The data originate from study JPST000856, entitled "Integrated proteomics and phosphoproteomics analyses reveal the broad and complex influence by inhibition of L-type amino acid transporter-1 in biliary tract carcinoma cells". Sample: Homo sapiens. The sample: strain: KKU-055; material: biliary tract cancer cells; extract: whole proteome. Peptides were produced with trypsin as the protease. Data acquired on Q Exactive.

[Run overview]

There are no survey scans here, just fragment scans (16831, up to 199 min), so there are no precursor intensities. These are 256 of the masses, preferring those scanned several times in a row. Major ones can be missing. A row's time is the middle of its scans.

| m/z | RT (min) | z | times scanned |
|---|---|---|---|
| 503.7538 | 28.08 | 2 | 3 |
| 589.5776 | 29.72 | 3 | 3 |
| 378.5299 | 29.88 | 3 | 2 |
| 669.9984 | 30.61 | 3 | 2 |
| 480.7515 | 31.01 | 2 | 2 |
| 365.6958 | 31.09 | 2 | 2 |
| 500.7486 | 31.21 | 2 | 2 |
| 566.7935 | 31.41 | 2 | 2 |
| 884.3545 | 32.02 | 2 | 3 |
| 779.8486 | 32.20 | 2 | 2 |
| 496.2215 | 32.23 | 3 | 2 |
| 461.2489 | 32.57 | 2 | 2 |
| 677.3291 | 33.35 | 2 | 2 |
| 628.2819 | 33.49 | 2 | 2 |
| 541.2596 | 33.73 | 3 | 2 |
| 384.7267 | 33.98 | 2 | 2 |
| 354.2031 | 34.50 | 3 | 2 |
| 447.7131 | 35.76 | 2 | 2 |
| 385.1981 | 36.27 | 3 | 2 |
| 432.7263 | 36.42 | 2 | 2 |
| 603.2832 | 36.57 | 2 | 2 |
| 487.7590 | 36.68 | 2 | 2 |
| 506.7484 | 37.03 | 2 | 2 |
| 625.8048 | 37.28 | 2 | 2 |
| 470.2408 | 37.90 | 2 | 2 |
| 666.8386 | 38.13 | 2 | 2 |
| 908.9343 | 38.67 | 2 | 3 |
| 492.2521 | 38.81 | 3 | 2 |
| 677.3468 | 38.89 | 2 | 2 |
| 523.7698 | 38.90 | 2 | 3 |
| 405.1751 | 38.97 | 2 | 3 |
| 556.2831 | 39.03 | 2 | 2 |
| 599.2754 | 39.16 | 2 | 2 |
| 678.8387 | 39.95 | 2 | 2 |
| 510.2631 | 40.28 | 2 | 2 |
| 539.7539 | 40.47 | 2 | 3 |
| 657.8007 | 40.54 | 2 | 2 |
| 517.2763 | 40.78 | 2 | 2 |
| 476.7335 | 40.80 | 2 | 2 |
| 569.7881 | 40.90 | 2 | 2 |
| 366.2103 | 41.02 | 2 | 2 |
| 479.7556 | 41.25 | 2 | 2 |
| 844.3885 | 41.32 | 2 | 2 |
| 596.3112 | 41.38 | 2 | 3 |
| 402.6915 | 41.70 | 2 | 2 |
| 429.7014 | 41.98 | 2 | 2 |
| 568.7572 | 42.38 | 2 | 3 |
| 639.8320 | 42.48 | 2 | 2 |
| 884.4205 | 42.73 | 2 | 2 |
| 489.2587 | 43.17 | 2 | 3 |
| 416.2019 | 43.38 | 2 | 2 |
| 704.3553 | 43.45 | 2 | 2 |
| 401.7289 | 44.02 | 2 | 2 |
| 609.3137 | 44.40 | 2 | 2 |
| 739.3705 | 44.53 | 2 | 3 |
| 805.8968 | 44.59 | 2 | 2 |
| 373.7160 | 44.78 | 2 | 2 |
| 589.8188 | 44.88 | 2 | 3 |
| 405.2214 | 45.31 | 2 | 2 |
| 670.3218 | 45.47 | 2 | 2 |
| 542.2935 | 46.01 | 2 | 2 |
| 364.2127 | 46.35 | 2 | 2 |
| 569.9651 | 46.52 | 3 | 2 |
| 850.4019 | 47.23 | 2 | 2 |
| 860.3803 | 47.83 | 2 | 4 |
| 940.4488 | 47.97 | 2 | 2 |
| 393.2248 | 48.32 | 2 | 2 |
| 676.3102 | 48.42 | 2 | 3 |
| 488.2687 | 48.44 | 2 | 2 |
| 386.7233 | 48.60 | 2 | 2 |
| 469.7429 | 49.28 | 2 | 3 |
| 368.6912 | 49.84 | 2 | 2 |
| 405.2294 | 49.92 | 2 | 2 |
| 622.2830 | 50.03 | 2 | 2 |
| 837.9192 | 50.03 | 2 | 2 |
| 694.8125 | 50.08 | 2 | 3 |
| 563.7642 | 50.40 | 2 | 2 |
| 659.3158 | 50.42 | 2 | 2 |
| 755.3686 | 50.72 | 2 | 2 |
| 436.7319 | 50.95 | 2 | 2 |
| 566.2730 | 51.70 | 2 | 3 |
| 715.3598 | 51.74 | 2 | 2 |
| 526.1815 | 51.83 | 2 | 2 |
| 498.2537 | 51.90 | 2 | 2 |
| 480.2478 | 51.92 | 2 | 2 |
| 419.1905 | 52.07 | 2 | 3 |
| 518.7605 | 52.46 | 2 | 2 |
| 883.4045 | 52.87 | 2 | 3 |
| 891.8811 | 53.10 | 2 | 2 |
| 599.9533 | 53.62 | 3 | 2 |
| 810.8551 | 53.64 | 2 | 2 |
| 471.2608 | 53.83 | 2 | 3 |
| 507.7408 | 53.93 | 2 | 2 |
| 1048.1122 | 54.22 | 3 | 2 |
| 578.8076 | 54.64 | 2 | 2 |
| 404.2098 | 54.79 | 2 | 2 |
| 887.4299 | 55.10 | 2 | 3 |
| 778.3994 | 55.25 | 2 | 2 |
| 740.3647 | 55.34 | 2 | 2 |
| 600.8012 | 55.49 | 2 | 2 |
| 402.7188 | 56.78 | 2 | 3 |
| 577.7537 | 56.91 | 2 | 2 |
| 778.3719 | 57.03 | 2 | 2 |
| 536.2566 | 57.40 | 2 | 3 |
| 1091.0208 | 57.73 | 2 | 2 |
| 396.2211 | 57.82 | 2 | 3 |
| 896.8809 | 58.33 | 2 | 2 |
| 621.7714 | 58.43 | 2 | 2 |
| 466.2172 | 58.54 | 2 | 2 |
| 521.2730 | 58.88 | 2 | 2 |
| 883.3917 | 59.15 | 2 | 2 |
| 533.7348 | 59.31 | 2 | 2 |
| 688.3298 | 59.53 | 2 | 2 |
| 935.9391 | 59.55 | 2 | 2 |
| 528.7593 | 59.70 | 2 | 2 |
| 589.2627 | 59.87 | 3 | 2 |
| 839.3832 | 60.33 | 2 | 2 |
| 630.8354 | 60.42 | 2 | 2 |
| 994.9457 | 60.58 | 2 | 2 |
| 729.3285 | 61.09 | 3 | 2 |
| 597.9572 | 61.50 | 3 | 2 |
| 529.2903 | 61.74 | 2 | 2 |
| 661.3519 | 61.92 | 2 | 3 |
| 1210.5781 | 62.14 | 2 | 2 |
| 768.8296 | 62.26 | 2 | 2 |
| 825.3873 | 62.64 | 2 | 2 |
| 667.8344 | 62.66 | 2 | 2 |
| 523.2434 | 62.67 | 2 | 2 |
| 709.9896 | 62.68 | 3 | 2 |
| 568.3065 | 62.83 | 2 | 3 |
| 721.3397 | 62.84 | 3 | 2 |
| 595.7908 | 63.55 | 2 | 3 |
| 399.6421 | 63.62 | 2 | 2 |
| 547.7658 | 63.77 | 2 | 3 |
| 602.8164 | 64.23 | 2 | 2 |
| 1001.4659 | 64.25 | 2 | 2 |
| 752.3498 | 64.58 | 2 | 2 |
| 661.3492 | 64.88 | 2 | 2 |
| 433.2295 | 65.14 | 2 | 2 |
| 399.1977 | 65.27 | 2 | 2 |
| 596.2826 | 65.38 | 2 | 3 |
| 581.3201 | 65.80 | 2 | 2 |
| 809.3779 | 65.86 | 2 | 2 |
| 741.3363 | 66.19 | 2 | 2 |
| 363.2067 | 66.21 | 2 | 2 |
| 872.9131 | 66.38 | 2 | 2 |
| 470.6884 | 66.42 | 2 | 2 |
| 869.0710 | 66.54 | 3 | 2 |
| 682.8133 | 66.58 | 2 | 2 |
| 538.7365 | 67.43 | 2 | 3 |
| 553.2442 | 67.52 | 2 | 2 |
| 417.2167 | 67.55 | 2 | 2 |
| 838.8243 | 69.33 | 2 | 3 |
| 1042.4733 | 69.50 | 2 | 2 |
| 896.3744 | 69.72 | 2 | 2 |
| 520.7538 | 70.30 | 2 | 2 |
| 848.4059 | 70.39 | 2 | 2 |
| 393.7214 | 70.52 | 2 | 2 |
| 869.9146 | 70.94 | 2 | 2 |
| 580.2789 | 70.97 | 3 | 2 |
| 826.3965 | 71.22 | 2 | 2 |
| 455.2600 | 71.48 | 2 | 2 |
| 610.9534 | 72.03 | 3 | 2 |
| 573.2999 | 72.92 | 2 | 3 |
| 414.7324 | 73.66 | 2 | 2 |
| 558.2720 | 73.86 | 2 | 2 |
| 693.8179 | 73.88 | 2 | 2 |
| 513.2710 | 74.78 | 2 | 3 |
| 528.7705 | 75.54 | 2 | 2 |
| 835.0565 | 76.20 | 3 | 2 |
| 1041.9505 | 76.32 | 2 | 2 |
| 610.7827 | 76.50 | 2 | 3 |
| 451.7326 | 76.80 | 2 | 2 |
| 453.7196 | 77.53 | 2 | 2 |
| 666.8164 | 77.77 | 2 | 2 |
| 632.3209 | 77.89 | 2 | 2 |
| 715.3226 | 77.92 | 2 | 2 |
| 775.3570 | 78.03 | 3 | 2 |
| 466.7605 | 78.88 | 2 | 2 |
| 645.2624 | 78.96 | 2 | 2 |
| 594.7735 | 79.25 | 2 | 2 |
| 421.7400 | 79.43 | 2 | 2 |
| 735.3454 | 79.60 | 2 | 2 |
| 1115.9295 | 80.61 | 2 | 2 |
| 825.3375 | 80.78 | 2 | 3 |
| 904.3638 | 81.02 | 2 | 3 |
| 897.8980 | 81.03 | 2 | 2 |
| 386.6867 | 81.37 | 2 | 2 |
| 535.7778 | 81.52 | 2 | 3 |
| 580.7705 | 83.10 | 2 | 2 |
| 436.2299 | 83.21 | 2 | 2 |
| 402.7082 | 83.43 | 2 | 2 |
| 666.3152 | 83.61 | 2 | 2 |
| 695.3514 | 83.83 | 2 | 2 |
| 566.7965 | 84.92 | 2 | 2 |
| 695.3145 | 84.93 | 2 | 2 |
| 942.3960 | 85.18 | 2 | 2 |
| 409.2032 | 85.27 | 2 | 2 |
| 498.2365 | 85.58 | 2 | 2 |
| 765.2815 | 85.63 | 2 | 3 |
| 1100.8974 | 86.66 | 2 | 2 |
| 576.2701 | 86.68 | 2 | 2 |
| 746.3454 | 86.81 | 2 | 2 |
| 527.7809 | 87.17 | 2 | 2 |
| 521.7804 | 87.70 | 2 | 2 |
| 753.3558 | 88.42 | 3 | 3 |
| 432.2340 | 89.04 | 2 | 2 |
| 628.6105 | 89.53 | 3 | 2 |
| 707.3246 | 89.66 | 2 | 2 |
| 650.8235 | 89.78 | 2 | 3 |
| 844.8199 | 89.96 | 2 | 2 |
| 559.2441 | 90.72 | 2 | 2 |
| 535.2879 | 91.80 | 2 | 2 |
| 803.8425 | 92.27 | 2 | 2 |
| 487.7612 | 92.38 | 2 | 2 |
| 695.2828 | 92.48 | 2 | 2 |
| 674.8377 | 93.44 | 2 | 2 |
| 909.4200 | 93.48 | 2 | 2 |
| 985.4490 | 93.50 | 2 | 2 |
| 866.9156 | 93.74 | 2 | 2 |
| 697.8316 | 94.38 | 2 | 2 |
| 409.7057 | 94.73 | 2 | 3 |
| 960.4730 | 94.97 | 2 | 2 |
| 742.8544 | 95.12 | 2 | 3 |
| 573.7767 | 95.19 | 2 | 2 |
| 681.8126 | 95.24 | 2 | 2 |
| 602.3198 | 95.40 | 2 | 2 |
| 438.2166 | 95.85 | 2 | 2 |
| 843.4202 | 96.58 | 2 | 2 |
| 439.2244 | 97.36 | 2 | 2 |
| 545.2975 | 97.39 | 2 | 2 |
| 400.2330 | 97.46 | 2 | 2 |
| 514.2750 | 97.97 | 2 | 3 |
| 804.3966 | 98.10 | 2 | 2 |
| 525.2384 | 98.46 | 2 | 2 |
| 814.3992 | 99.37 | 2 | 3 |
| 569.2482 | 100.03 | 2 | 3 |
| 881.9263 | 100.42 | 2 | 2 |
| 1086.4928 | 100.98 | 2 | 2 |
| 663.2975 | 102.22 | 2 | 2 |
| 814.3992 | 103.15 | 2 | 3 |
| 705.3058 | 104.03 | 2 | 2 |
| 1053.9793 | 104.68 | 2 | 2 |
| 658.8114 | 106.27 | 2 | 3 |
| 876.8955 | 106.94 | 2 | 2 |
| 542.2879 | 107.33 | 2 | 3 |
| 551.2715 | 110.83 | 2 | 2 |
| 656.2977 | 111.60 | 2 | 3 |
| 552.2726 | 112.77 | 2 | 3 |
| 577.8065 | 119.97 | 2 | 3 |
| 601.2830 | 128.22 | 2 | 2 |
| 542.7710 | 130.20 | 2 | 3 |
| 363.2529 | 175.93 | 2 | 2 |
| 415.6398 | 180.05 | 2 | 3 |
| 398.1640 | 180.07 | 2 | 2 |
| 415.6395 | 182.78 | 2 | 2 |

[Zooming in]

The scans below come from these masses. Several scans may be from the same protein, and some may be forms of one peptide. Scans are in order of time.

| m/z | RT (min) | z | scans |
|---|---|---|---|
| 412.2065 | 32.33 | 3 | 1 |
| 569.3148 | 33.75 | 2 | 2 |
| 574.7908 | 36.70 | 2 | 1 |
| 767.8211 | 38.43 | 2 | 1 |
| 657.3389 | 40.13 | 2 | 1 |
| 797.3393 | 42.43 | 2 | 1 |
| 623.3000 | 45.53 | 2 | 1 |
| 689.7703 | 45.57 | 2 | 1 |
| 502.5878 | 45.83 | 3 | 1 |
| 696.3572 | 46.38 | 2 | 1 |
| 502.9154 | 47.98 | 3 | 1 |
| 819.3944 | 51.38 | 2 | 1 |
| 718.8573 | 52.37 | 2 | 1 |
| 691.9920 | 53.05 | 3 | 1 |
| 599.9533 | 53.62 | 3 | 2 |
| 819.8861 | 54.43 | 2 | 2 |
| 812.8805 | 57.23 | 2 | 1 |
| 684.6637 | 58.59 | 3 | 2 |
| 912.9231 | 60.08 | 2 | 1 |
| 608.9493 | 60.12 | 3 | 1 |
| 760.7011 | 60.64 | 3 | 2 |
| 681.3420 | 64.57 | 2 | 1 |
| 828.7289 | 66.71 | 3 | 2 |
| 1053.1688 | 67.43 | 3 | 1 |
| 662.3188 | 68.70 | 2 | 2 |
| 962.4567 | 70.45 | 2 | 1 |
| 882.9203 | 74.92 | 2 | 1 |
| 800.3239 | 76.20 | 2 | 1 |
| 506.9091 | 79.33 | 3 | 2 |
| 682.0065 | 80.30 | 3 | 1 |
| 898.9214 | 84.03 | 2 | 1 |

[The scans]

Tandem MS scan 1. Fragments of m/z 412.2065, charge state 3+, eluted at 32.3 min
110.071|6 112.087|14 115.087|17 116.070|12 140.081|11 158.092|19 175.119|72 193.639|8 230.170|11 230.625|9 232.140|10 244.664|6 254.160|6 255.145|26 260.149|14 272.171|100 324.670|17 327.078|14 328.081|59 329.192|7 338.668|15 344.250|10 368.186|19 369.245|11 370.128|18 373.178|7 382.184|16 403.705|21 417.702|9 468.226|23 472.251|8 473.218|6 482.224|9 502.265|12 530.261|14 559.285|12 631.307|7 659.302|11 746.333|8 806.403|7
Explained peaks: none
Candidate: no reliable match

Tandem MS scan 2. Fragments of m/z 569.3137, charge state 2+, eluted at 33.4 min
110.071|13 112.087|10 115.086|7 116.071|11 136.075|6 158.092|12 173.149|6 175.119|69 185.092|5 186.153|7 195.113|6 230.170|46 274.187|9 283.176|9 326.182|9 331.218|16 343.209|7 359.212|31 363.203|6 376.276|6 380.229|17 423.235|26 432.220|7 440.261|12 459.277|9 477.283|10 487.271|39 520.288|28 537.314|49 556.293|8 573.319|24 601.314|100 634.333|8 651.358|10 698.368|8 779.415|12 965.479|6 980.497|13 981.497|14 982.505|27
Explained peaks:
- 112.087: imm(R-NH3)
- 158.092: y1-NH3
- 175.119: y1
- 195.113: internal PP
- 230.170: whole tag
- 326.182: y6²⁺
- 331.218: a1
- 343.209: y3
- 359.212: b1
- 363.203: internal PPPA
- 423.235: y4-NH3
- 440.261: y4
- 459.277: a2
- 487.271: b2
- 520.288: y5-NH3
- 537.314: y5
- 573.319: a3
- 601.314: b3
- 634.333: y6-NH3
- 651.358: y6
- 698.368: b4
- 779.415: y7
Candidate: [TMT6plex]-EQNPPPAR, 99%
Source protein: TP53-binding protein 1 (TP53BP1, Q12888)

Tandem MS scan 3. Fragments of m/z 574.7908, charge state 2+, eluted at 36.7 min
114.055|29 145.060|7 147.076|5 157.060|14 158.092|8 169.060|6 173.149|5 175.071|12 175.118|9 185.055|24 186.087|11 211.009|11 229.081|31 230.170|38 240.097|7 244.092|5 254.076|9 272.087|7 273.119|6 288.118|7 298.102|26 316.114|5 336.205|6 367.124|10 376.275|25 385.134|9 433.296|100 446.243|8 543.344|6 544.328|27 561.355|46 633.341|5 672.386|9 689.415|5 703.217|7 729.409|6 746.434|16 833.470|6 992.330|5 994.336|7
Explained peaks:
- 114.055: b1
- 145.060: internal SG
- 147.076: internal SS-CO
- 157.060: internal SS-H2O
- 158.092: internal GQ-CO
- 175.071: internal SS
- 186.087: internal GQ
- 229.081: b2
- 230.170: whole tag
- 273.119: internal SGQ
- 288.118: a3
- 298.102: b3-H2O
- 316.114: b3
- 376.275: y1
- 385.134: b4-H2O
- 433.296: y2
- 543.344: y3-H2O
- 544.328: y3-NH3
- 561.355: y3
- 672.386: y4-NH3
- 689.415: y4
- 729.409: y5-NH3
- 746.434: y5
- 833.470: y6
Candidate: [Acetyl]-ADSSGQQGK[TMT6plex], 99%
Source protein: Cysteine--tRNA ligase, cytoplasmic (CARS1, P49589)

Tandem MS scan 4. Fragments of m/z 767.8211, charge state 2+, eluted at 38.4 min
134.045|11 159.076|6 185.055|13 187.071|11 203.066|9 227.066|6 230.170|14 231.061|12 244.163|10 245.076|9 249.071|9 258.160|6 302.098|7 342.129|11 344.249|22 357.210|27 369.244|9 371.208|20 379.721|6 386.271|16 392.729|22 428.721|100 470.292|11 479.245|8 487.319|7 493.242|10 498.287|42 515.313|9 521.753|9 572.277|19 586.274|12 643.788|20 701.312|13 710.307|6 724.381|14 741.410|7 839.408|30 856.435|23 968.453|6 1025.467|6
Explained peaks:
- 134.045: y1
- 159.076: internal EG-CO
- 187.071: internal EG
- 227.066: internal ED-H2O
- 230.170: whole tag
- 231.061: y2-H2O
- 245.076: internal ED
- 249.071: y2
- 302.098: internal DEG
- 342.129: internal PED
- 386.271: b1
- 428.721: b5²⁺
- 487.319: a2
- 493.242: b6²⁺
- 498.287: b2-NH3
- 515.313: b2
- 521.753: b7²⁺
- 586.274: b8²⁺
- 643.788: b9²⁺
- 724.381: b4-NH3
- 741.410: b4
- 839.408: b5-NH3
- 856.435: b5
- 968.453: b6-NH3
- 1025.467: b7-NH3
Candidate: [TMT6plex]-REPEDEGEDDD, 99%
Source protein: Acidic leucine-rich nuclear phosphoprotein 32 family member A (ANP32A, P39687)

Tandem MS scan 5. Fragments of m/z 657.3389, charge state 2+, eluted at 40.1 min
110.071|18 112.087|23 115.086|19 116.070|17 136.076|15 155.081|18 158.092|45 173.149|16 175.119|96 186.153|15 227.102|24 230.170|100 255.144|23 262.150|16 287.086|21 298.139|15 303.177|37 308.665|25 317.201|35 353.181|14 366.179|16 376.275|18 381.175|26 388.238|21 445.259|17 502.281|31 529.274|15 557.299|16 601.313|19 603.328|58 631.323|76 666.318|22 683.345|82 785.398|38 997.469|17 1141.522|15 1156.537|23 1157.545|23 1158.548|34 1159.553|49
Explained peaks:
- 112.087: imm(R-NH3)
- 155.081: internal PG
- 158.092: y1-NH3
- 175.119: y1
- 227.102: internal EP
- 230.170: whole tag
- 298.139: internal PEA
- 303.177: y3
- 317.201: b1
- 381.175: internal EPGP
- 388.238: b2
- 445.259: b3
- 502.281: b4
- 529.274: y5
- 603.328: a5
- 631.323: b5
- 666.318: y7-NH3
- 683.345: y7
- 785.398: b7
- 997.469: y11
Candidate: [TMT6plex]-SAGGEPGPEAGR, 99%
Source protein: Protein Wiz (WIZ, O95785)

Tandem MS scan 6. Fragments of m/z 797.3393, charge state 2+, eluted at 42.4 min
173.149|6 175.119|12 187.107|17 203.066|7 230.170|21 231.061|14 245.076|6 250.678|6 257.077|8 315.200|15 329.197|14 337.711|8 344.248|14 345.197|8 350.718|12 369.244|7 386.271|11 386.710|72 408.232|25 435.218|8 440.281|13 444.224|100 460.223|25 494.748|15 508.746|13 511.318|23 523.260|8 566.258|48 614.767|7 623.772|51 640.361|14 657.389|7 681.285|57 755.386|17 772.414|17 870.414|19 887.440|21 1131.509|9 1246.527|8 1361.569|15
Explained peaks:
- 203.066: internal DD-CO
- 230.170: whole tag
- 231.061: internal DD
- 245.076: internal ED
- 386.271: b1
- 435.218: b6-H2O²⁺
- 440.281: b2-NH3
- 444.224: b6²⁺
- 508.746: b7²⁺
- 511.318: b3-NH3
- 566.258: b8²⁺
- 614.767: b9-H2O²⁺
- 623.772: b9²⁺
- 640.361: b4-NH3
- 657.389: b4
- 681.285: b10²⁺
- 755.386: b5-NH3
- 772.414: b5
- 870.414: b6-NH3
- 887.440: b6
- 1131.509: b8
- 1246.527: b9
- 1361.569: b10
Candidate: [TMT6plex]-RAAEDDEDDDVD, 99%
Source protein: Prothymosin alpha (PTMA, P06454)

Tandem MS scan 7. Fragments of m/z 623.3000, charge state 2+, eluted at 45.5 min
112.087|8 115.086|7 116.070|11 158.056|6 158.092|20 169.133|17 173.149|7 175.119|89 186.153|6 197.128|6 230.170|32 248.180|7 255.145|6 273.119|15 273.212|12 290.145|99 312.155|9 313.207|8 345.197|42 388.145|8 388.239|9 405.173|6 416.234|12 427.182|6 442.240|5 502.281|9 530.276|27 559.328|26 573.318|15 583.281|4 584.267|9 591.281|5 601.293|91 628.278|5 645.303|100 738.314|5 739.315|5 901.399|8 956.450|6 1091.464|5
Explained peaks:
- 112.087: imm(R-NH3)
- 158.092: y1-NH3
- 169.133: internal PV-CO
- 175.119: y1
- 197.128: internal PV
- 230.170: whole tag
- 273.119: y2-NH3
- 290.145: y2
- 312.155: internal DPV
- 345.197: b1
- 388.145: y3-NH3
- 388.239: a2
- 405.173: y3
- 416.234: b2
- 427.182: internal DPVD
- 502.281: a3
- 530.276: b3
- 583.281: y5-H2O
- 584.267: y5-NH3
- 601.293: y5
- 628.278: b4-NH3
- 645.303: b4
- 901.399: y8
- 956.450: b7
Candidate: [TMT6plex]-DANDPVDDR, 99%
Source protein: Pre-mRNA-processing factor 6 (PRPF6, O94906)

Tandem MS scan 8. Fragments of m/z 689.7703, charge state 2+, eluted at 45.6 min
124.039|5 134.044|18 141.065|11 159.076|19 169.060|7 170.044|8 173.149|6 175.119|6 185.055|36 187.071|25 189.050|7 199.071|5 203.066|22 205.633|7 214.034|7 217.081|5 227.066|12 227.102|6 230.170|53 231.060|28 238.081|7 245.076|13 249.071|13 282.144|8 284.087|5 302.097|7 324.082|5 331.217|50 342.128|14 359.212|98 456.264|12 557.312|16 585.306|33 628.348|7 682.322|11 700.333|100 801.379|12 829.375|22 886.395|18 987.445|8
Relative to scan 4, the neutral mass is about 156.10 Da lighter. The peaks in common include scan 4's y1 and y2. Moved by the same mass: scan 4's b2 to 359.212 (b1 here), b4 to 585.306 (b3 here), b5 to 700.333 (b4 here).
Explained peaks:
- 134.044: y1
- 159.076: internal EG-CO
- 169.060: internal EG-H2O
- 187.071: internal EG
- 217.081: internal ED-CO
- 227.066: internal ED-H2O
- 227.102: internal PE
- 230.170: whole tag
- 231.060: y2-H2O
- 245.076: internal ED
- 249.071: y2
- 284.087: internal DEG-H2O
- 302.097: internal DEG
- 331.217: a1
- 342.128: internal PED
- 359.212: b1
- 456.264: b2
- 557.312: a3
- 585.306: b3
- 682.322: b4-H2O
- 700.333: b4
- 801.379: a5
- 829.375: b5
- 886.395: b6
Candidate: [TMT6plex]-EPEDEGEDDD, 99%
Source protein: Acidic leucine-rich nuclear phosphoprotein 32 family member A (ANP32A, P39687)

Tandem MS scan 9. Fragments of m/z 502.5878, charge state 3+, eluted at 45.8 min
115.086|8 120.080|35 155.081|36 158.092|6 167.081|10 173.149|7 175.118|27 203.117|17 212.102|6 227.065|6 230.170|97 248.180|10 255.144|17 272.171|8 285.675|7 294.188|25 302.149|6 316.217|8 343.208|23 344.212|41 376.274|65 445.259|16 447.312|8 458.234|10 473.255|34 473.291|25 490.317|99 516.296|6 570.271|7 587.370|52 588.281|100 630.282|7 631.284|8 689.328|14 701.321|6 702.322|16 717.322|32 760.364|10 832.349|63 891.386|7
Explained peaks:
- 212.102: internal PN
- 230.170: whole tag
- 285.675: y3-NH3²⁺
- 294.188: y3²⁺
- 316.217: a1
- 344.212: b1
- 376.274: y1
- 445.259: a2
- 473.255: b2
- 473.291: y2-NH3
- 490.317: y2
- 570.271: b3-H2O
- 587.370: y3
- 588.281: b3
- 689.328: a4
- 717.322: b4
- 832.349: b5
Candidate: [TMT6plex]-NEDEDSPNK[TMT6plex], 99%
Source protein: Large ribosomal subunit protein eL31 (RPL31, P62899)

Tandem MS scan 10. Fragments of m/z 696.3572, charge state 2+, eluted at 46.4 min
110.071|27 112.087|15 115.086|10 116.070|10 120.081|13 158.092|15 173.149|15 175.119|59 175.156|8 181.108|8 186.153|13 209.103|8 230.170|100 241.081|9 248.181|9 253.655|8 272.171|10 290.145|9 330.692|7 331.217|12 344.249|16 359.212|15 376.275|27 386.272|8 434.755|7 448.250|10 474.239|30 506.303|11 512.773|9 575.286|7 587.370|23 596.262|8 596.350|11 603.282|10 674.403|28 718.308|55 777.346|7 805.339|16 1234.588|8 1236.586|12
Relative to scan 9, the neutral mass is about 114.04 Da lighter. Recurring here: that scan's y1 and y3. Moved by the same mass: that scan's b2 to 359.212 (b1 here), b3 to 474.239 (b2 here), b4 to 603.282 (b3 here), b5 to 718.308 (b4 here).
Explained peaks:
- 230.170: whole tag
- 331.217: a1
- 359.212: b1
- 376.275: y1
- 474.239: b2
- 575.286: a3
- 587.370: y3
- 603.282: b3
- 674.403: y4
- 718.308: b4
- 777.346: a5
- 805.339: b5
Candidate: [TMT6plex]-EDEDSPNK[TMT6plex], 99%
Source protein: Large ribosomal subunit protein eL31 (RPL31, P62899)

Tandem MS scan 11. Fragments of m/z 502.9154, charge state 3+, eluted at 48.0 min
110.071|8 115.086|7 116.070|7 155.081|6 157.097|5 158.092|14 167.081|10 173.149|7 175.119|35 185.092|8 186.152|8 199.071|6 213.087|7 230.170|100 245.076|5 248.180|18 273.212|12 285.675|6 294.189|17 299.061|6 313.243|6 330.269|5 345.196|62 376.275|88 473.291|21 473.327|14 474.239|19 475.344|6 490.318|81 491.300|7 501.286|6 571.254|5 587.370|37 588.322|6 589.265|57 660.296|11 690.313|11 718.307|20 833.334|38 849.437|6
Against scan 9, this peptide measures about 0.98 Da heavier. The peaks in common include that scan's y1, y2, y3 and y3²⁺. Moved by the same mass: that scan's b1 to 345.196, b2 to 474.239, b3 to 589.265, b4 to 718.307, b5 to 833.334.
Explained peaks:
- 157.097: internal SP-CO
- 167.081: internal SP-H2O
- 185.092: internal SP
- 230.170: whole tag
- 245.076: internal ED
- 285.675: y3-NH3²⁺
- 294.189: y3²⁺
- 345.196: b1
- 376.275: y1
- 473.291: y2-NH3
- 474.239: b2
- 490.318: y2
- 571.254: b3-H2O
- 587.370: y3
- 589.265: b3
- 690.313: a4
- 718.307: b4
- 833.334: b5
Candidate: [TMT6plex]-N[Deamidated]EDEDSPNK[TMT6plex], 99%
Source protein: Large ribosomal subunit protein eL31 (RPL31, P62899)

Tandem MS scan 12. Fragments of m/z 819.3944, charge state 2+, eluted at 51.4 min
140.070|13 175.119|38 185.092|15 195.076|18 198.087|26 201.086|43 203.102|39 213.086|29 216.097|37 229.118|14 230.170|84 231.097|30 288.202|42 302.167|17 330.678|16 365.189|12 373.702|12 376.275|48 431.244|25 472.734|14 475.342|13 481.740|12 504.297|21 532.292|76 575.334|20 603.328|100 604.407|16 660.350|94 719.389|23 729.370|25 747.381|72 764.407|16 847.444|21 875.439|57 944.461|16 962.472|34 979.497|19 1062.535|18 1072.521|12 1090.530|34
Explained peaks:
- 198.087: internal NT-H2O
- 201.086: y2-H2O
- 203.102: internal ET-CO
- 213.086: internal ET-H2O
- 216.097: internal NT
- 229.118: internal VE
- 230.170: whole tag
- 231.097: internal ET
- 431.244: b2
- 504.297: a3
- 532.292: b3
- 575.334: a4
- 603.328: b4
- 660.350: b5
- 719.389: a6
- 729.370: b6-H2O
- 747.381: b6
- 847.444: a7
- 875.439: b7
- 944.461: b8-H2O
- 962.472: b8
- 1062.535: a9
- 1072.521: b9-H2O
- 1090.530: b9
Candidate: [TMT6plex]-SNTAGSQSQVETEA, 99%
Source protein: Peptidyl-prolyl cis-trans isomerase FKBP4 (FKBP4, Q02790)

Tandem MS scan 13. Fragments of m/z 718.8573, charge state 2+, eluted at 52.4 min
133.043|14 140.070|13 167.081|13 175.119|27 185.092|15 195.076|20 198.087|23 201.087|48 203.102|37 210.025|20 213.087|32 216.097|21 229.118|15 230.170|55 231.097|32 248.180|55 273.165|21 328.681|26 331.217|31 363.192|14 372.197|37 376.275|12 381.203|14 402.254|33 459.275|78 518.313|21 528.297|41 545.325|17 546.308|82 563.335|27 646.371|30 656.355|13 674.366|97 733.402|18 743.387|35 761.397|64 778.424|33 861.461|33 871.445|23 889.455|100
Against scan 12, the neutral mass is about 201.07 Da lighter. Moved by the same mass: scan 12's b3 to 331.217 (b1 here), b4 to 402.254 (b2 here), b5 to 459.275 (b3 here), b6 to 546.308 (b4 here), b7 to 674.366 (b5 here).
Explained peaks:
- 198.087: internal SQ-H2O
- 201.087: y2-H2O
- 203.102: internal ET-CO
- 213.087: internal ET-H2O
- 216.097: internal SQ
- 229.118: internal VE
- 230.170: whole tag
- 231.097: internal ET
- 331.217: b1
- 402.254: b2
- 459.275: b3
- 518.313: a4
- 528.297: b4-H2O
- 546.308: b4
- 646.371: a5
- 656.355: b5-H2O
- 674.366: b5
- 733.402: a6
- 743.387: b6-H2O
- 761.397: b6
- 861.461: a7
- 871.445: b7-H2O
- 889.455: b7
Candidate: [TMT6plex]-TAGSQSQVETEA, 99%
Source protein: Peptidyl-prolyl cis-trans isomerase FKBP4 (FKBP4, Q02790)

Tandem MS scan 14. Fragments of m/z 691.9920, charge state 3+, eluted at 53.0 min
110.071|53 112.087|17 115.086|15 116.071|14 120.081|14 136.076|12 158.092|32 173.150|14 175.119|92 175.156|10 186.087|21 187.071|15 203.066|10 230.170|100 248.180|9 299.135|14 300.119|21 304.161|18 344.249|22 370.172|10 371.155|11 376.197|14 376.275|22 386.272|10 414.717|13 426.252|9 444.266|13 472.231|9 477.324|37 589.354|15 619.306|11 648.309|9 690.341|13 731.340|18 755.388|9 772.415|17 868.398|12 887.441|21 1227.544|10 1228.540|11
Against scan 6, this peptide measures about 480.29 Da heavier. Recurring here: that scan's b1, b5 and b6.
Explained peaks:
- 112.087: imm(R-NH3)
- 230.170: whole tag
- 376.275: y1
- 386.272: b1
- 414.717: y5²⁺
- 472.231: y6²⁺
- 477.324: y2
- 755.388: b5-NH3
- 772.415: b5
- 887.441: b6
Candidate: [TMT6plex]-RAAEDDEDDDVDTK[TMT6plex] with a sodium ion in place of a proton (+21.982 Da) (unlocalised), 90%
Source protein: Prothymosin alpha (PTMA, P06454)

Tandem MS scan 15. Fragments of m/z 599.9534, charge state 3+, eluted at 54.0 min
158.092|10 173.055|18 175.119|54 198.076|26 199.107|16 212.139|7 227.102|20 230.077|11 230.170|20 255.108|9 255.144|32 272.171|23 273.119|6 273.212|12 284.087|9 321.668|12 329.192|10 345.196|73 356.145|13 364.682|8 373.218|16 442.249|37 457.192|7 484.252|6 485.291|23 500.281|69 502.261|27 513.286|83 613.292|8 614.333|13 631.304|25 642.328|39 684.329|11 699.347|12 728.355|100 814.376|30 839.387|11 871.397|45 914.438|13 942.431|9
Explained peaks:
- 158.092: y1-NH3
- 173.055: internal GD
- 175.119: y1
- 199.107: internal TP
- 227.102: internal PE
- 230.077: internal GDG
- 230.170: whole tag
- 255.144: y2-NH3
- 272.171: y2
- 345.196: b1
- 356.145: internal PEE
- 364.682: y6²⁺
- 373.218: y3
- 442.249: b2
- 457.192: internal PEET
- 484.252: y4-H2O
- 485.291: a3
- 502.261: y4
- 513.286: b3
- 613.292: y5-H2O
- 614.333: a4
- 631.304: y5
- 642.328: b4
- 699.347: b5
- 728.355: y6
- 814.376: b6
- 839.387: y7-NH3
- 871.397: b7
- 914.438: a8
- 942.431: b8
Candidate: [TMT6plex]-DPAEGDGAQPEETPR, 99%
Source protein: Neutral alpha-glucosidase AB (GANAB, Q14697)

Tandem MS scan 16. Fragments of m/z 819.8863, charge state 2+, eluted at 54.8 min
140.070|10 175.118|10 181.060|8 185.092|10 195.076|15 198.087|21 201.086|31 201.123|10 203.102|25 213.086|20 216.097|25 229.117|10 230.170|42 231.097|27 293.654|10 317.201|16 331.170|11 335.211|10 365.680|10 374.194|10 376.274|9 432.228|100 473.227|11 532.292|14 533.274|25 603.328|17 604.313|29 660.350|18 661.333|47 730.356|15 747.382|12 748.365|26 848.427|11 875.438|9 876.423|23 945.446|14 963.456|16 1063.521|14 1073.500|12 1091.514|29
Compared with scan 12, this peptide measures about 0.98 Da heavier. Moved by the same mass: scan 12's b2 to 432.228, b3 to 533.274, b4 to 604.313, b5 to 661.333, b6 to 748.365.
Explained peaks:
- 198.087: internal SQ-H2O
- 201.086: y2-H2O
- 201.123: internal VE-CO
- 203.102: internal ET-CO
- 213.086: internal ET-H2O
- 216.097: internal SQ
- 229.117: internal VE
- 230.170: whole tag
- 231.097: internal ET
- 317.201: b1
- 432.228: b2
- 533.274: b3
- 604.313: b4
- 661.333: b5
- 730.356: b6-H2O
- 748.365: b6
- 848.427: a7
- 876.423: b7
- 945.446: b8-H2O
- 963.456: b8
- 1063.521: a9
- 1073.500: b9-H2O
- 1091.514: b9
Candidate: [TMT6plex]-SN[Deamidated]TAGSQSQVETEA, 98%
Source protein: Peptidyl-prolyl cis-trans isomerase FKBP4 (FKBP4, Q02790)

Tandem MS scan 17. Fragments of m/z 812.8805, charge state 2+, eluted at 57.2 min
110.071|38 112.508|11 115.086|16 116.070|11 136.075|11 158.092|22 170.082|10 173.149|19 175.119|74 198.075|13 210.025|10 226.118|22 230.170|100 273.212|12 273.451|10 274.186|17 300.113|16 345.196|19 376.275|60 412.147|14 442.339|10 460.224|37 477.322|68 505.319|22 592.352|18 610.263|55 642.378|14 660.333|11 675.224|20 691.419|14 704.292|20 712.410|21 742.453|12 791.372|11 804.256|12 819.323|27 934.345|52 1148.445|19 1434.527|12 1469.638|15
Explained peaks:
- 230.170: whole tag
- 345.196: b1
- 376.275: y1
- 460.224: b2
- 477.322: y2
- 592.352: y3
- 691.419: y4
- 704.292: b4
- 819.323: b5
- 934.345: b6
- 1148.445: b8
Candidate: [TMT6plex]-DDEDDDVDTK[TMT6plex], 99%
Source protein: Prothymosin alpha (PTMA, P06454)

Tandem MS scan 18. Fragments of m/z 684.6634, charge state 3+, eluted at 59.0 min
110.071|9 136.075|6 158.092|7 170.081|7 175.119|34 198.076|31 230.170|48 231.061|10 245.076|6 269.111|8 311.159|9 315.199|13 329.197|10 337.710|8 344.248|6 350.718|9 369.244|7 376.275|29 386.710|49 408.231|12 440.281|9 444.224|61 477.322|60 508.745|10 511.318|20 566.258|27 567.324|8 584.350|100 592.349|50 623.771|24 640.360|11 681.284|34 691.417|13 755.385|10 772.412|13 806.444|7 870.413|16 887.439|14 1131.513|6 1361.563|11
Relative to scan 14, the neutral mass is about 21.99 Da lighter. The peaks in common include that scan's b5, b6, y1 and y2.
Explained peaks:
- 230.170: whole tag
- 231.061: internal DD
- 245.076: internal ED
- 329.197: b4²⁺
- 376.275: y1
- 386.710: b5²⁺
- 440.281: b2-NH3
- 444.224: b6²⁺
- 477.322: y2
- 508.745: b7²⁺
- 511.318: b3-NH3
- 566.258: b8²⁺
- 592.349: y3
- 623.771: b9²⁺
- 640.360: b4-NH3
- 681.284: b10²⁺
- 691.417: y4
- 755.385: b5-NH3
- 772.412: b5
- 806.444: y5
- 870.413: b6-NH3
- 887.439: b6
- 1131.513: b8
- 1361.563: b10
Candidate: [TMT6plex]-RAAEDDEDDDVDTK[TMT6plex], 99%
Source protein: Prothymosin alpha (PTMA, P06454)

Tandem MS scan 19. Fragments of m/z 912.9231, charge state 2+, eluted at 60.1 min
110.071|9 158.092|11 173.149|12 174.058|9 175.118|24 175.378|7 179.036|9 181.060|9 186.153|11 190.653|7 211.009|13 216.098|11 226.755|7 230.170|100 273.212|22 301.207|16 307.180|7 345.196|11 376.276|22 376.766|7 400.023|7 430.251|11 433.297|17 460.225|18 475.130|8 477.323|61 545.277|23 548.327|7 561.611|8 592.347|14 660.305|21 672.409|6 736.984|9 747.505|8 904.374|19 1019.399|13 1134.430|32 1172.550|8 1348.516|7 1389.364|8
Against scan 17, this peptide measures about 200.09 Da heavier. Shared peaks include that scan's y1, y2 and y3. Shifted by that mass: that scan's b1 to 545.277 (b3 here), b2 to 660.305 (b4 here), b4 to 904.374 (b6 here), b5 to 1019.399 (b7 here), b6 to 1134.430 (b8 here).
Explained peaks:
- 230.170: whole tag
- 273.212: a1
- 301.207: b1
- 376.276: y1
- 430.251: b2
- 475.130: internal DDED
- 477.323: y2
- 545.277: b3
- 592.347: y3
- 660.305: b4
- 904.374: b6
- 1019.399: b7
- 1134.430: b8
- 1348.516: b10
Candidate: [TMT6plex]-AEDDEDDDVDTK[TMT6plex], 99%
Source protein: Prothymosin alpha (PTMA, P06454)

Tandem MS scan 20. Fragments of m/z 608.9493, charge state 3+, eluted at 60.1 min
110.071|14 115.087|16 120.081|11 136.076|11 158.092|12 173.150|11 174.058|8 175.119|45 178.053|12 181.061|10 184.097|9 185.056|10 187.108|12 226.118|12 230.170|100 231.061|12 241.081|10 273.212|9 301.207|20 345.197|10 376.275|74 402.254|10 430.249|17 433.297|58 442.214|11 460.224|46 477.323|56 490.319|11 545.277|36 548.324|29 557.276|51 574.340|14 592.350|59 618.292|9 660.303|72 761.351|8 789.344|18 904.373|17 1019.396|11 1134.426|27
Same neutral mass as scan 19, in a different charge state and at about the same time. Shared peaks include scan 19's b3, b4, b6, b7, b8, y1, y2 and y3.
Explained peaks:
- 230.170: whole tag
- 231.061: internal DD
- 273.212: a1
- 301.207: b1
- 376.275: y1
- 402.254: a2
- 430.249: b2
- 477.323: y2
- 545.277: b3
- 574.340: y3-H2O
- 592.350: y3
- 660.303: b4
- 761.351: a5
- 789.344: b5
- 904.373: b6
- 1019.396: b7
- 1134.426: b8
Candidate: [TMT6plex]-AEDDEDDDVDTK[TMT6plex], 99%
Source protein: Prothymosin alpha (PTMA, P06454)

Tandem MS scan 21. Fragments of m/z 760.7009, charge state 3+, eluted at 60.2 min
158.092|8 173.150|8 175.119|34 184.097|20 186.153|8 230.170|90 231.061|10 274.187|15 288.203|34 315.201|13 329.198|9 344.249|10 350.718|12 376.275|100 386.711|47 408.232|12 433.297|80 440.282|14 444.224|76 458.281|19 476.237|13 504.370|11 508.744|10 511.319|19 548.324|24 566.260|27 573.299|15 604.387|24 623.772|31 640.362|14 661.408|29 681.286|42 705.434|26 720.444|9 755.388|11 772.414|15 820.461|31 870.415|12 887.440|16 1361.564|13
Compared with scan 18, this peptide measures about 228.11 Da heavier. Recurring here: that scan's b6, b6²⁺, b7²⁺, b8²⁺, b9²⁺, b10, b10²⁺ and y1. Moved by the same mass: that scan's y2 to 705.434 (y3 here), y3 to 820.461 (y4 here).
Explained peaks:
- 230.170: whole tag
- 231.061: internal DD
- 329.198: b4²⁺
- 376.275: y1
- 386.711: b5²⁺
- 440.282: b2-NH3
- 444.224: b6²⁺
- 508.744: b7²⁺
- 511.319: b3-NH3
- 566.260: b8²⁺
- 604.387: y2
- 623.772: b9²⁺
- 640.362: b4-NH3
- 681.286: b10²⁺
- 705.434: y3
- 755.388: b5-NH3
- 772.414: b5
- 820.461: y4
- 870.415: b6-NH3
- 887.440: b6
- 1361.564: b10
Candidate: [TMT6plex]-RAAEDDEDDDVDTK[Succinyl]K[TMT6plex], 90%
Source protein: Prothymosin alpha (PTMA, P06454)

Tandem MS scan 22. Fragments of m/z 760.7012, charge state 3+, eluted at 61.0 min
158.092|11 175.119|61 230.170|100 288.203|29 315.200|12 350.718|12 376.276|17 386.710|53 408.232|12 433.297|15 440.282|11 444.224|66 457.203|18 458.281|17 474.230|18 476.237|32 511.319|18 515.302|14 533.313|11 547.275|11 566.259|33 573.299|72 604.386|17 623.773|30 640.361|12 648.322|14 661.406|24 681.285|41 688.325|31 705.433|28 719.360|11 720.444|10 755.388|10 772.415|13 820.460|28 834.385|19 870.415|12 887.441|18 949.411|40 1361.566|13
Same precursor as scan 21. The peaks in common include scan 21's b8²⁺, b9²⁺, b10, b10²⁺, y1, y2, y3 and y4.
Explained peaks:
- 230.170: whole tag
- 376.276: y1
- 386.710: b5²⁺
- 440.282: b2-NH3
- 444.224: b6²⁺
- 511.319: b3-NH3
- 566.259: b8²⁺
- 604.386: y2
- 623.773: b9²⁺
- 640.361: b4-NH3
- 681.285: b10²⁺
- 688.325: y9-H2O²⁺
- 705.433: y3
- 755.388: b5-NH3
- 772.415: b5
- 820.460: y4
- 870.415: b6-NH3
- 887.441: b6
- 1361.566: b10
Candidate: [TMT6plex]-RAAEDDEDDDVDTK[Succinyl]K[TMT6plex], 90%
Source protein: Prothymosin alpha (PTMA, P06454)

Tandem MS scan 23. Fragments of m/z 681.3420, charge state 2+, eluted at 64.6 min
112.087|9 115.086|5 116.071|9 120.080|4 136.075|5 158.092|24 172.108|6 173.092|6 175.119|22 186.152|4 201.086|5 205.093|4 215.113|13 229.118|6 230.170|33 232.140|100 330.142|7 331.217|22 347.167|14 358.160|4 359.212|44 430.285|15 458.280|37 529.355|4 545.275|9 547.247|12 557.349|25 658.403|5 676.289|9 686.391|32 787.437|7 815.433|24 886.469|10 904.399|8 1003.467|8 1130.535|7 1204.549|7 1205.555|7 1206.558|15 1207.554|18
Explained peaks:
- 112.087: imm(R-NH3)
- 158.092: y1-NH3
- 173.092: internal EA-CO
- 175.119: y1
- 201.086: internal EA
- 215.113: y2-NH3
- 229.118: internal VE
- 230.170: whole tag
- 232.140: y2
- 330.142: y3-NH3
- 331.217: a1
- 347.167: y3
- 358.160: internal VEE
- 359.212: b1
- 430.285: a2
- 458.280: b2
- 529.355: a3
- 547.247: y5
- 557.349: b3
- 676.289: y6
- 686.391: b4
- 787.437: a5
- 815.433: b5
- 886.469: b6
- 904.399: y8
- 1003.467: y9
- 1130.535: b8
Candidate: [TMT6plex]-EVVEEAEN[Deamidated]GR, 99%
Source protein: Prothymosin alpha (PTMA, P06454)

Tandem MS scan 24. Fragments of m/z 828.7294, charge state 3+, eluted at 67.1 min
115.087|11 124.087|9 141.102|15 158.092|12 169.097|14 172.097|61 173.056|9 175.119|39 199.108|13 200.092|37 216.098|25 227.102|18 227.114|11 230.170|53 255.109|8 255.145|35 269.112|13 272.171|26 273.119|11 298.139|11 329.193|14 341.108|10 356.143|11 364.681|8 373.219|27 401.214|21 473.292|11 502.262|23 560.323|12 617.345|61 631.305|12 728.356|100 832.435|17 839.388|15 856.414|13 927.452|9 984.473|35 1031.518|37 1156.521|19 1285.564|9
Compared with scan 15, the neutral mass is about 686.33 Da heavier. Recurring here: that scan's y1, y2, y3, y4, y5, y6 and y6²⁺. Moved by the same mass: that scan's b1 to 1031.518 (b7 here).
Explained peaks:
- 141.102: internal PA-CO
- 158.092: y1-NH3
- 169.097: internal PA
- 173.056: internal GD
- 175.119: y1
- 199.108: internal TP
- 216.098: internal SQ
- 227.102: internal PE
- 230.170: whole tag
- 255.109: internal SQG-H2O
- 255.145: y2-NH3
- 272.171: y2
- 273.119: internal SQG
- 298.139: internal PAE
- 356.143: internal PEE
- 364.681: y6²⁺
- 373.219: y3
- 502.262: y4
- 631.305: y5
- 728.356: y6
- 839.388: y7-NH3
- 856.414: y7
- 927.452: y8
- 984.473: y9
- 1031.518: b7
- 1156.521: y11
- 1285.564: y12
Candidate: [TMT6plex]-VSQGSK[Succinyl]DPAEGDGAQPEETPR, 90%
Source protein: Neutral alpha-glucosidase AB (GANAB, Q14697)

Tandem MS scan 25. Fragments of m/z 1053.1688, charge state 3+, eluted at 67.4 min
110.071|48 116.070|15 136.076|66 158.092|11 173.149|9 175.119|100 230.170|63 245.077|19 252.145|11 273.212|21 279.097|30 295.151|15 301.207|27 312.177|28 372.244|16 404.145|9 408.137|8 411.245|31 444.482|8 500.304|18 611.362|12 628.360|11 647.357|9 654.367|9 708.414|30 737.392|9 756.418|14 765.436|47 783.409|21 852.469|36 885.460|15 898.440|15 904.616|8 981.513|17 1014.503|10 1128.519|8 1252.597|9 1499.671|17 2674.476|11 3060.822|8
Explained peaks:
- 110.071: imm(H)
- 158.092: y1-NH3
- 175.119: y1
- 230.170: whole tag
- 245.077: internal ED
- 273.212: a1
- 295.151: y2-NH3
- 301.207: b1
- 312.177: y2
- 372.244: b2
- 500.304: b3
- 628.360: b4
- 654.367: y5
- 756.418: b5
- 783.409: y6
- 885.460: b6
- 898.440: y7
- 1014.503: b7
Candidate: [TMT6plex]-AAQQQEEQEEK[TMT6plex]EEEDDEQTLHR, 99%
Source protein: Immunoglobulin-binding protein 1 (IGBP1, P78318)

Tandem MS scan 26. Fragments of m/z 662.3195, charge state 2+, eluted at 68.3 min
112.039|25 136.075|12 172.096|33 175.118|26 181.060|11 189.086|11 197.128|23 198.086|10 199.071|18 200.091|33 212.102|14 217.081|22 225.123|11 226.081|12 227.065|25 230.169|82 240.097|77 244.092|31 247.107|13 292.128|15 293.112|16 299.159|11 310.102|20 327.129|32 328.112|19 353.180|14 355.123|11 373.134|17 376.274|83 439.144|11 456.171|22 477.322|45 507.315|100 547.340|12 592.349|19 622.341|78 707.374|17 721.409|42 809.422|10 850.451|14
Explained peaks:
- 189.086: internal DT-CO
- 199.071: internal DT-H2O
- 217.081: internal DT
- 230.169: whole tag
- 240.097: b2-H2O
- 244.092: internal QD
- 355.123: b3-H2O
- 373.134: b3
- 376.274: y1
- 456.171: b4-H2O
- 507.315: y2
- 622.341: y3
- 721.409: y4
- 850.451: y5
Candidate: [Acetyl]-SQDTEVDMK[TMT6plex], 99%
Source protein: Amino acid transporter heavy chain SLC3A2 (SLC3A2, P08195)

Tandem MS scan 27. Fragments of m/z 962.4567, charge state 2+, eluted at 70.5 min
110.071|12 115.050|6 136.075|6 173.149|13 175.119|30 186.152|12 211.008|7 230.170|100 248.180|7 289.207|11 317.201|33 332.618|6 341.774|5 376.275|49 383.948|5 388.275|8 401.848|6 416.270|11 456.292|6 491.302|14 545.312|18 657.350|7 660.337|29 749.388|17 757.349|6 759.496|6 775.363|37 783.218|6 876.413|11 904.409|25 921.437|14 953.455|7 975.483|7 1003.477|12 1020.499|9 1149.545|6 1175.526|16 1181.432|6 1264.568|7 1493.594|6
Explained peaks:
- 230.170: whole tag
- 289.207: a1
- 317.201: b1
- 376.275: y1
- 388.275: a2
- 416.270: b2
- 491.302: y2
- 545.312: b3
- 660.337: b4
- 749.388: y4
- 757.349: b5-H2O
- 775.363: b5
- 876.413: a6
- 904.409: b6
- 921.437: y6
- 953.455: parent-H2O²⁺
- 975.483: a7
- 1003.477: b7
- 1020.499: y7
- 1149.545: y8
- 1175.526: b9
- 1264.568: y9
Candidate: [TMT6plex]-SVEDDEVGDEEDK[TMT6plex], 99%
Source protein: Bridge-like lipid transfer protein family member 2 (BLTP2, Q14667)

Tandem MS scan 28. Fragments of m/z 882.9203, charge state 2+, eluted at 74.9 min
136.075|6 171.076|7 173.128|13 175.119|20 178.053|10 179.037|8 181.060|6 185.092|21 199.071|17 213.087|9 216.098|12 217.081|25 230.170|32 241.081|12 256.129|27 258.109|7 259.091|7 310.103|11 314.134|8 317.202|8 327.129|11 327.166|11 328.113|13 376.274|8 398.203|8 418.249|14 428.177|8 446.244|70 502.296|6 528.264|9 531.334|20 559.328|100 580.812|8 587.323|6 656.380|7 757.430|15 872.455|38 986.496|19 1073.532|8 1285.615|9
Explained peaks:
- 216.098: y2-H2O
- 217.081: y2-NH3
- 230.170: whole tag
- 314.134: internal PTD
- 317.202: b1
- 418.249: a2
- 428.177: internal PTDN
- 446.244: b2
- 531.334: a3
- 559.328: b3
- 656.380: b4
- 757.430: b5
- 872.455: b6
- 986.496: b7
- 1073.532: b8
- 1285.615: b10-H2O
Candidate: [TMT6plex]-SELPTDNSETVENT, 99%
Source protein: 52 kDa repressor of the inhibitor of the protein kinase (THAP12, O43422)

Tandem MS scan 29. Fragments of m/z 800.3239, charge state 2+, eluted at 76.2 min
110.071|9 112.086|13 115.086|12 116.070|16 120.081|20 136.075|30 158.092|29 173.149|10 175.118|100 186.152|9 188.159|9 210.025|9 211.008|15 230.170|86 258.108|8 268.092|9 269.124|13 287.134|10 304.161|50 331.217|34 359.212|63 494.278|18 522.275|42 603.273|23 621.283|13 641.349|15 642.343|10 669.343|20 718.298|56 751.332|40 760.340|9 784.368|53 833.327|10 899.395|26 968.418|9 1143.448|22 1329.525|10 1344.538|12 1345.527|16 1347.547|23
Explained peaks:
- 112.086: imm(R-NH3)
- 120.081: imm(F)
- 136.075: imm(Y)
- 158.092: y1-NH3
- 175.118: y1
- 230.170: whole tag
- 287.134: y2-NH3
- 304.161: y2
- 331.217: a1
- 359.212: b1
- 494.278: a2
- 522.275: b2
- 603.273: y5-H3PO4
- 641.349: a3
- 669.343: b3
- 718.298: y6-H3PO4
- 751.332: parent-H3PO4²⁺
- 784.368: b4
- 833.327: y7-H3PO4
- 899.395: b5
- 968.418: b6-H3PO4
- 1143.448: y9-H3PO4
Candidate: [TMT6plex]-EYFDDS[Phospho]TEER, 85% or [TMT6plex]-EYFDDST[Phospho]EER, 10%
Source protein: Serum response factor-binding protein 1 (SRFBP1, Q8NEF9)

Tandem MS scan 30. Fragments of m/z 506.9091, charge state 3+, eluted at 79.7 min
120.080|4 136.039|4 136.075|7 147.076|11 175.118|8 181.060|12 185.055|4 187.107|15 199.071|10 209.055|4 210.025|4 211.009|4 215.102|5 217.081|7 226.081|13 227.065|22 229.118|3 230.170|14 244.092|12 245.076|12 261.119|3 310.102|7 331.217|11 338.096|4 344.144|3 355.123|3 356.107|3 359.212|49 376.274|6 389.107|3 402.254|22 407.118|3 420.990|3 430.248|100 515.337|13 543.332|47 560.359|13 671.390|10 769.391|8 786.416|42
Explained peaks:
- 147.076: y1
- 187.107: internal DV-CO
- 215.102: internal DV
- 217.081: internal ED-CO
- 227.065: internal ED-H2O
- 229.118: internal VE
- 230.170: whole tag
- 244.092: y2-NH3
- 245.076: internal ED
- 261.119: y2
- 331.217: a1
- 344.144: internal DVE
- 359.212: b1
- 402.254: a2
- 430.248: b2
- 515.337: a3
- 543.332: b3
- 671.390: b4
- 769.391: b5-NH3
- 786.416: b5
Candidate: [TMT6plex]-EALQDVEDENQ, 99%
Source protein: 14-3-3 protein epsilon (YWHAE, P62258)

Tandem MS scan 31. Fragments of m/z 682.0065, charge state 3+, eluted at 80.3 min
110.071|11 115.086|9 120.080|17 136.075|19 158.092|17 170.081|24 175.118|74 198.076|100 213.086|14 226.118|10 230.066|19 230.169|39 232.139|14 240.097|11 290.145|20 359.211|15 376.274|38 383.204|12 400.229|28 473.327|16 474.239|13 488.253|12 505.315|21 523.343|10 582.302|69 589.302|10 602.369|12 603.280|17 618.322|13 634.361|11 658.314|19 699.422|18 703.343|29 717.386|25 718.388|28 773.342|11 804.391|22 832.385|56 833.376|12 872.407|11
Explained peaks:
- 158.092: y1-NH3
- 175.118: y1
- 230.169: whole tag
- 359.211: b1
- 383.204: y3-NH3
- 400.229: y3
- 488.253: b2
- 589.302: b3
- 658.314: y5
- 703.343: b4
- 773.342: y6
- 804.391: a5
- 832.385: b5
- 872.407: y7
Candidate: [TMT6plex]-EETNEIQVVN[Deamidated]EEPQR, 99%
Source protein: Golgi membrane protein 1 (GOLM1, Q8NBJ4)

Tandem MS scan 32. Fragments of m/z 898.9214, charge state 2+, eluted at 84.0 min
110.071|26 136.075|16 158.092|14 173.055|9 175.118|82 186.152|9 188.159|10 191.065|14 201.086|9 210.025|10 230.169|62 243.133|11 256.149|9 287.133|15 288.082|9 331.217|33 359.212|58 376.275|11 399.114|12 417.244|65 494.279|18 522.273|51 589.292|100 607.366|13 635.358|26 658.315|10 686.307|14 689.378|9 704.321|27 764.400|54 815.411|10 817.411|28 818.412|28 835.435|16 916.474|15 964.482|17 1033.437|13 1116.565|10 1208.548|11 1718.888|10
Explained peaks:
- 136.075: imm(Y)
- 158.092: y1-NH3
- 173.055: internal N[Deamidated]G
- 175.118: y1
- 201.086: internal EA
- 230.169: whole tag
- 243.133: internal LE
- 287.133: y2-NH3
- 288.082: internal N[Deamidated]GD
- 331.217: a1
- 359.212: b1
- 417.244: y3
- 494.279: a2
- 522.273: b2
- 589.292: y5
- 607.366: a3
- 635.358: b3
- 686.307: y6-H2O
- 704.321: y6
- 764.400: b4
- 835.435: b5
- 964.482: b6
- 1033.437: y9
- 1208.548: b8
Candidate: [TMT6plex]-EYLEAEEN[Deamidated]GDLER, 99%
Source protein: Splicing factor ESS-2 homolog (ESS2, Q96DF8)

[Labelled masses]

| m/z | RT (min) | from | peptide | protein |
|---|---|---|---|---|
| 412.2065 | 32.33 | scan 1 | unknown | - |
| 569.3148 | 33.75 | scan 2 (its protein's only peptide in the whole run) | [TMT6plex]-EQNPPPAR | TP53BP1 (rests on one peptide) |
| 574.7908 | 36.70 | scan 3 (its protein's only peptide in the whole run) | [Acetyl]-ADSSGQQGK[TMT6plex] | CARS1 (rests on one peptide) |
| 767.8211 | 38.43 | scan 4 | [TMT6plex]-REPEDEGEDDD | ANP32A |
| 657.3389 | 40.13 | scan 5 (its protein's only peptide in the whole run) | [TMT6plex]-SAGGEPGPEAGR | WIZ (rests on one peptide) |
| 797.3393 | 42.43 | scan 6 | [TMT6plex]-RAAEDDEDDDVD | PTMA |
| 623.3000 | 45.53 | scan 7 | [TMT6plex]-DANDPVDDR | PRPF6 |
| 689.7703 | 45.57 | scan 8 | [TMT6plex]-EPEDEGEDDD | ANP32A |
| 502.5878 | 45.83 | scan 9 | [TMT6plex]-NEDEDSPNK[TMT6plex] | RPL31 |
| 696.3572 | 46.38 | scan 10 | [TMT6plex]-EDEDSPNK[TMT6plex] | RPL31 |
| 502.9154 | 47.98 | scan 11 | [TMT6plex]-N[Deamidated]EDEDSPNK[TMT6plex] | RPL31 |
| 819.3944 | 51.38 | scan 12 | [TMT6plex]-SNTAGSQSQVETEA | FKBP4 |
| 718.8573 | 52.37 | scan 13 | [TMT6plex]-TAGSQSQVETEA | FKBP4 |
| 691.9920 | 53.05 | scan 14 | [TMT6plex]-RAAEDDEDDDVDTK[TMT6plex] plus a sodium ion in place of a proton (+21.982 Da), site not determined | PTMA |
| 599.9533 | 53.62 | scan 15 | [TMT6plex]-DPAEGDGAQPEETPR | GANAB |
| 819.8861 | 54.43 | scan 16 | [TMT6plex]-SN[Deamidated]TAGSQSQVETEA | FKBP4 |
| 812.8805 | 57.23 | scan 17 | [TMT6plex]-DDEDDDVDTK[TMT6plex] | PTMA |
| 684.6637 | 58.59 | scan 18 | [TMT6plex]-RAAEDDEDDDVDTK[TMT6plex] | PTMA |
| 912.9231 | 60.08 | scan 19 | [TMT6plex]-AEDDEDDDVDTK[TMT6plex] | PTMA |
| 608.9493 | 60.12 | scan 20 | [TMT6plex]-AEDDEDDDVDTK[TMT6plex] | PTMA |
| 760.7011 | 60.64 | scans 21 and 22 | [TMT6plex]-RAAEDDEDDDVDTK[Succinyl]K[TMT6plex] | PTMA |
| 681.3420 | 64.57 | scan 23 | [TMT6plex]-EVVEEAEN[Deamidated]GR | PTMA |
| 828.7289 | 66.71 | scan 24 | [TMT6plex]-VSQGSK[Succinyl]DPAEGDGAQPEETPR | GANAB |
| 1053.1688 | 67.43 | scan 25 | [TMT6plex]-AAQQQEEQEEK[TMT6plex]EEEDDEQTLHR | IGBP1 |
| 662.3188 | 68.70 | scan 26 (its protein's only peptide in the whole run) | [Acetyl]-SQDTEVDMK[TMT6plex] | SLC3A2 (rests on one peptide) |
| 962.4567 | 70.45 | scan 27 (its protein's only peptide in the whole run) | [TMT6plex]-SVEDDEVGDEEDK[TMT6plex] | BLTP2 (rests on one peptide) |
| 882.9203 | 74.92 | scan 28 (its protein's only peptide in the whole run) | [TMT6plex]-SELPTDNSETVENT | THAP12 (rests on one peptide) |
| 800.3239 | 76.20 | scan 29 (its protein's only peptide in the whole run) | [TMT6plex]-EYFDDS[Phospho]TEER (site uncertain) | SRFBP1 (rests on one peptide) |
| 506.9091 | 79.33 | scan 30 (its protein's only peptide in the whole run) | [TMT6plex]-EALQDVEDENQ | YWHAE (rests on one peptide) |
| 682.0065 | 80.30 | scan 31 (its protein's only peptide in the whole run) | [TMT6plex]-EETNEIQVVN[Deamidated]EEPQR | GOLM1 (rests on one peptide) |
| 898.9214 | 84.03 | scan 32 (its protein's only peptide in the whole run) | [TMT6plex]-EYLEAEEN[Deamidated]GDLER | ESS2 (rests on one peptide) |

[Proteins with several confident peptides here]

- Scans 4 and 8: 2 peptides of Acidic leucine-rich nuclear phosphoprotein 32 family member A (ANP32A, P39687). These scans cover residues 239-249 of its 249 residues.
- Scans 6, 14, 17, 18, 19, 20, 21, 22 and 23: 6 peptides of Prothymosin alpha (PTMA, P06454). These scans cover residues 22-31 and 90-104 of its 111 residues.
- Scans 9, 10 and 11: 2 peptides of Large ribosomal subunit protein eL31 (RPL31, P62899). These scans cover residues 93-101 of its 125 residues.
- Scans 12, 13 and 16: 2 peptides of Peptidyl-prolyl cis-trans isomerase FKBP4 (FKBP4, Q02790). These scans cover residues 446-459 of its 459 residues.
- Scans 15 and 24: 2 peptides of Neutral alpha-glucosidase AB (GANAB, Q14697). These scans cover residues 186-206 of its 944 residues.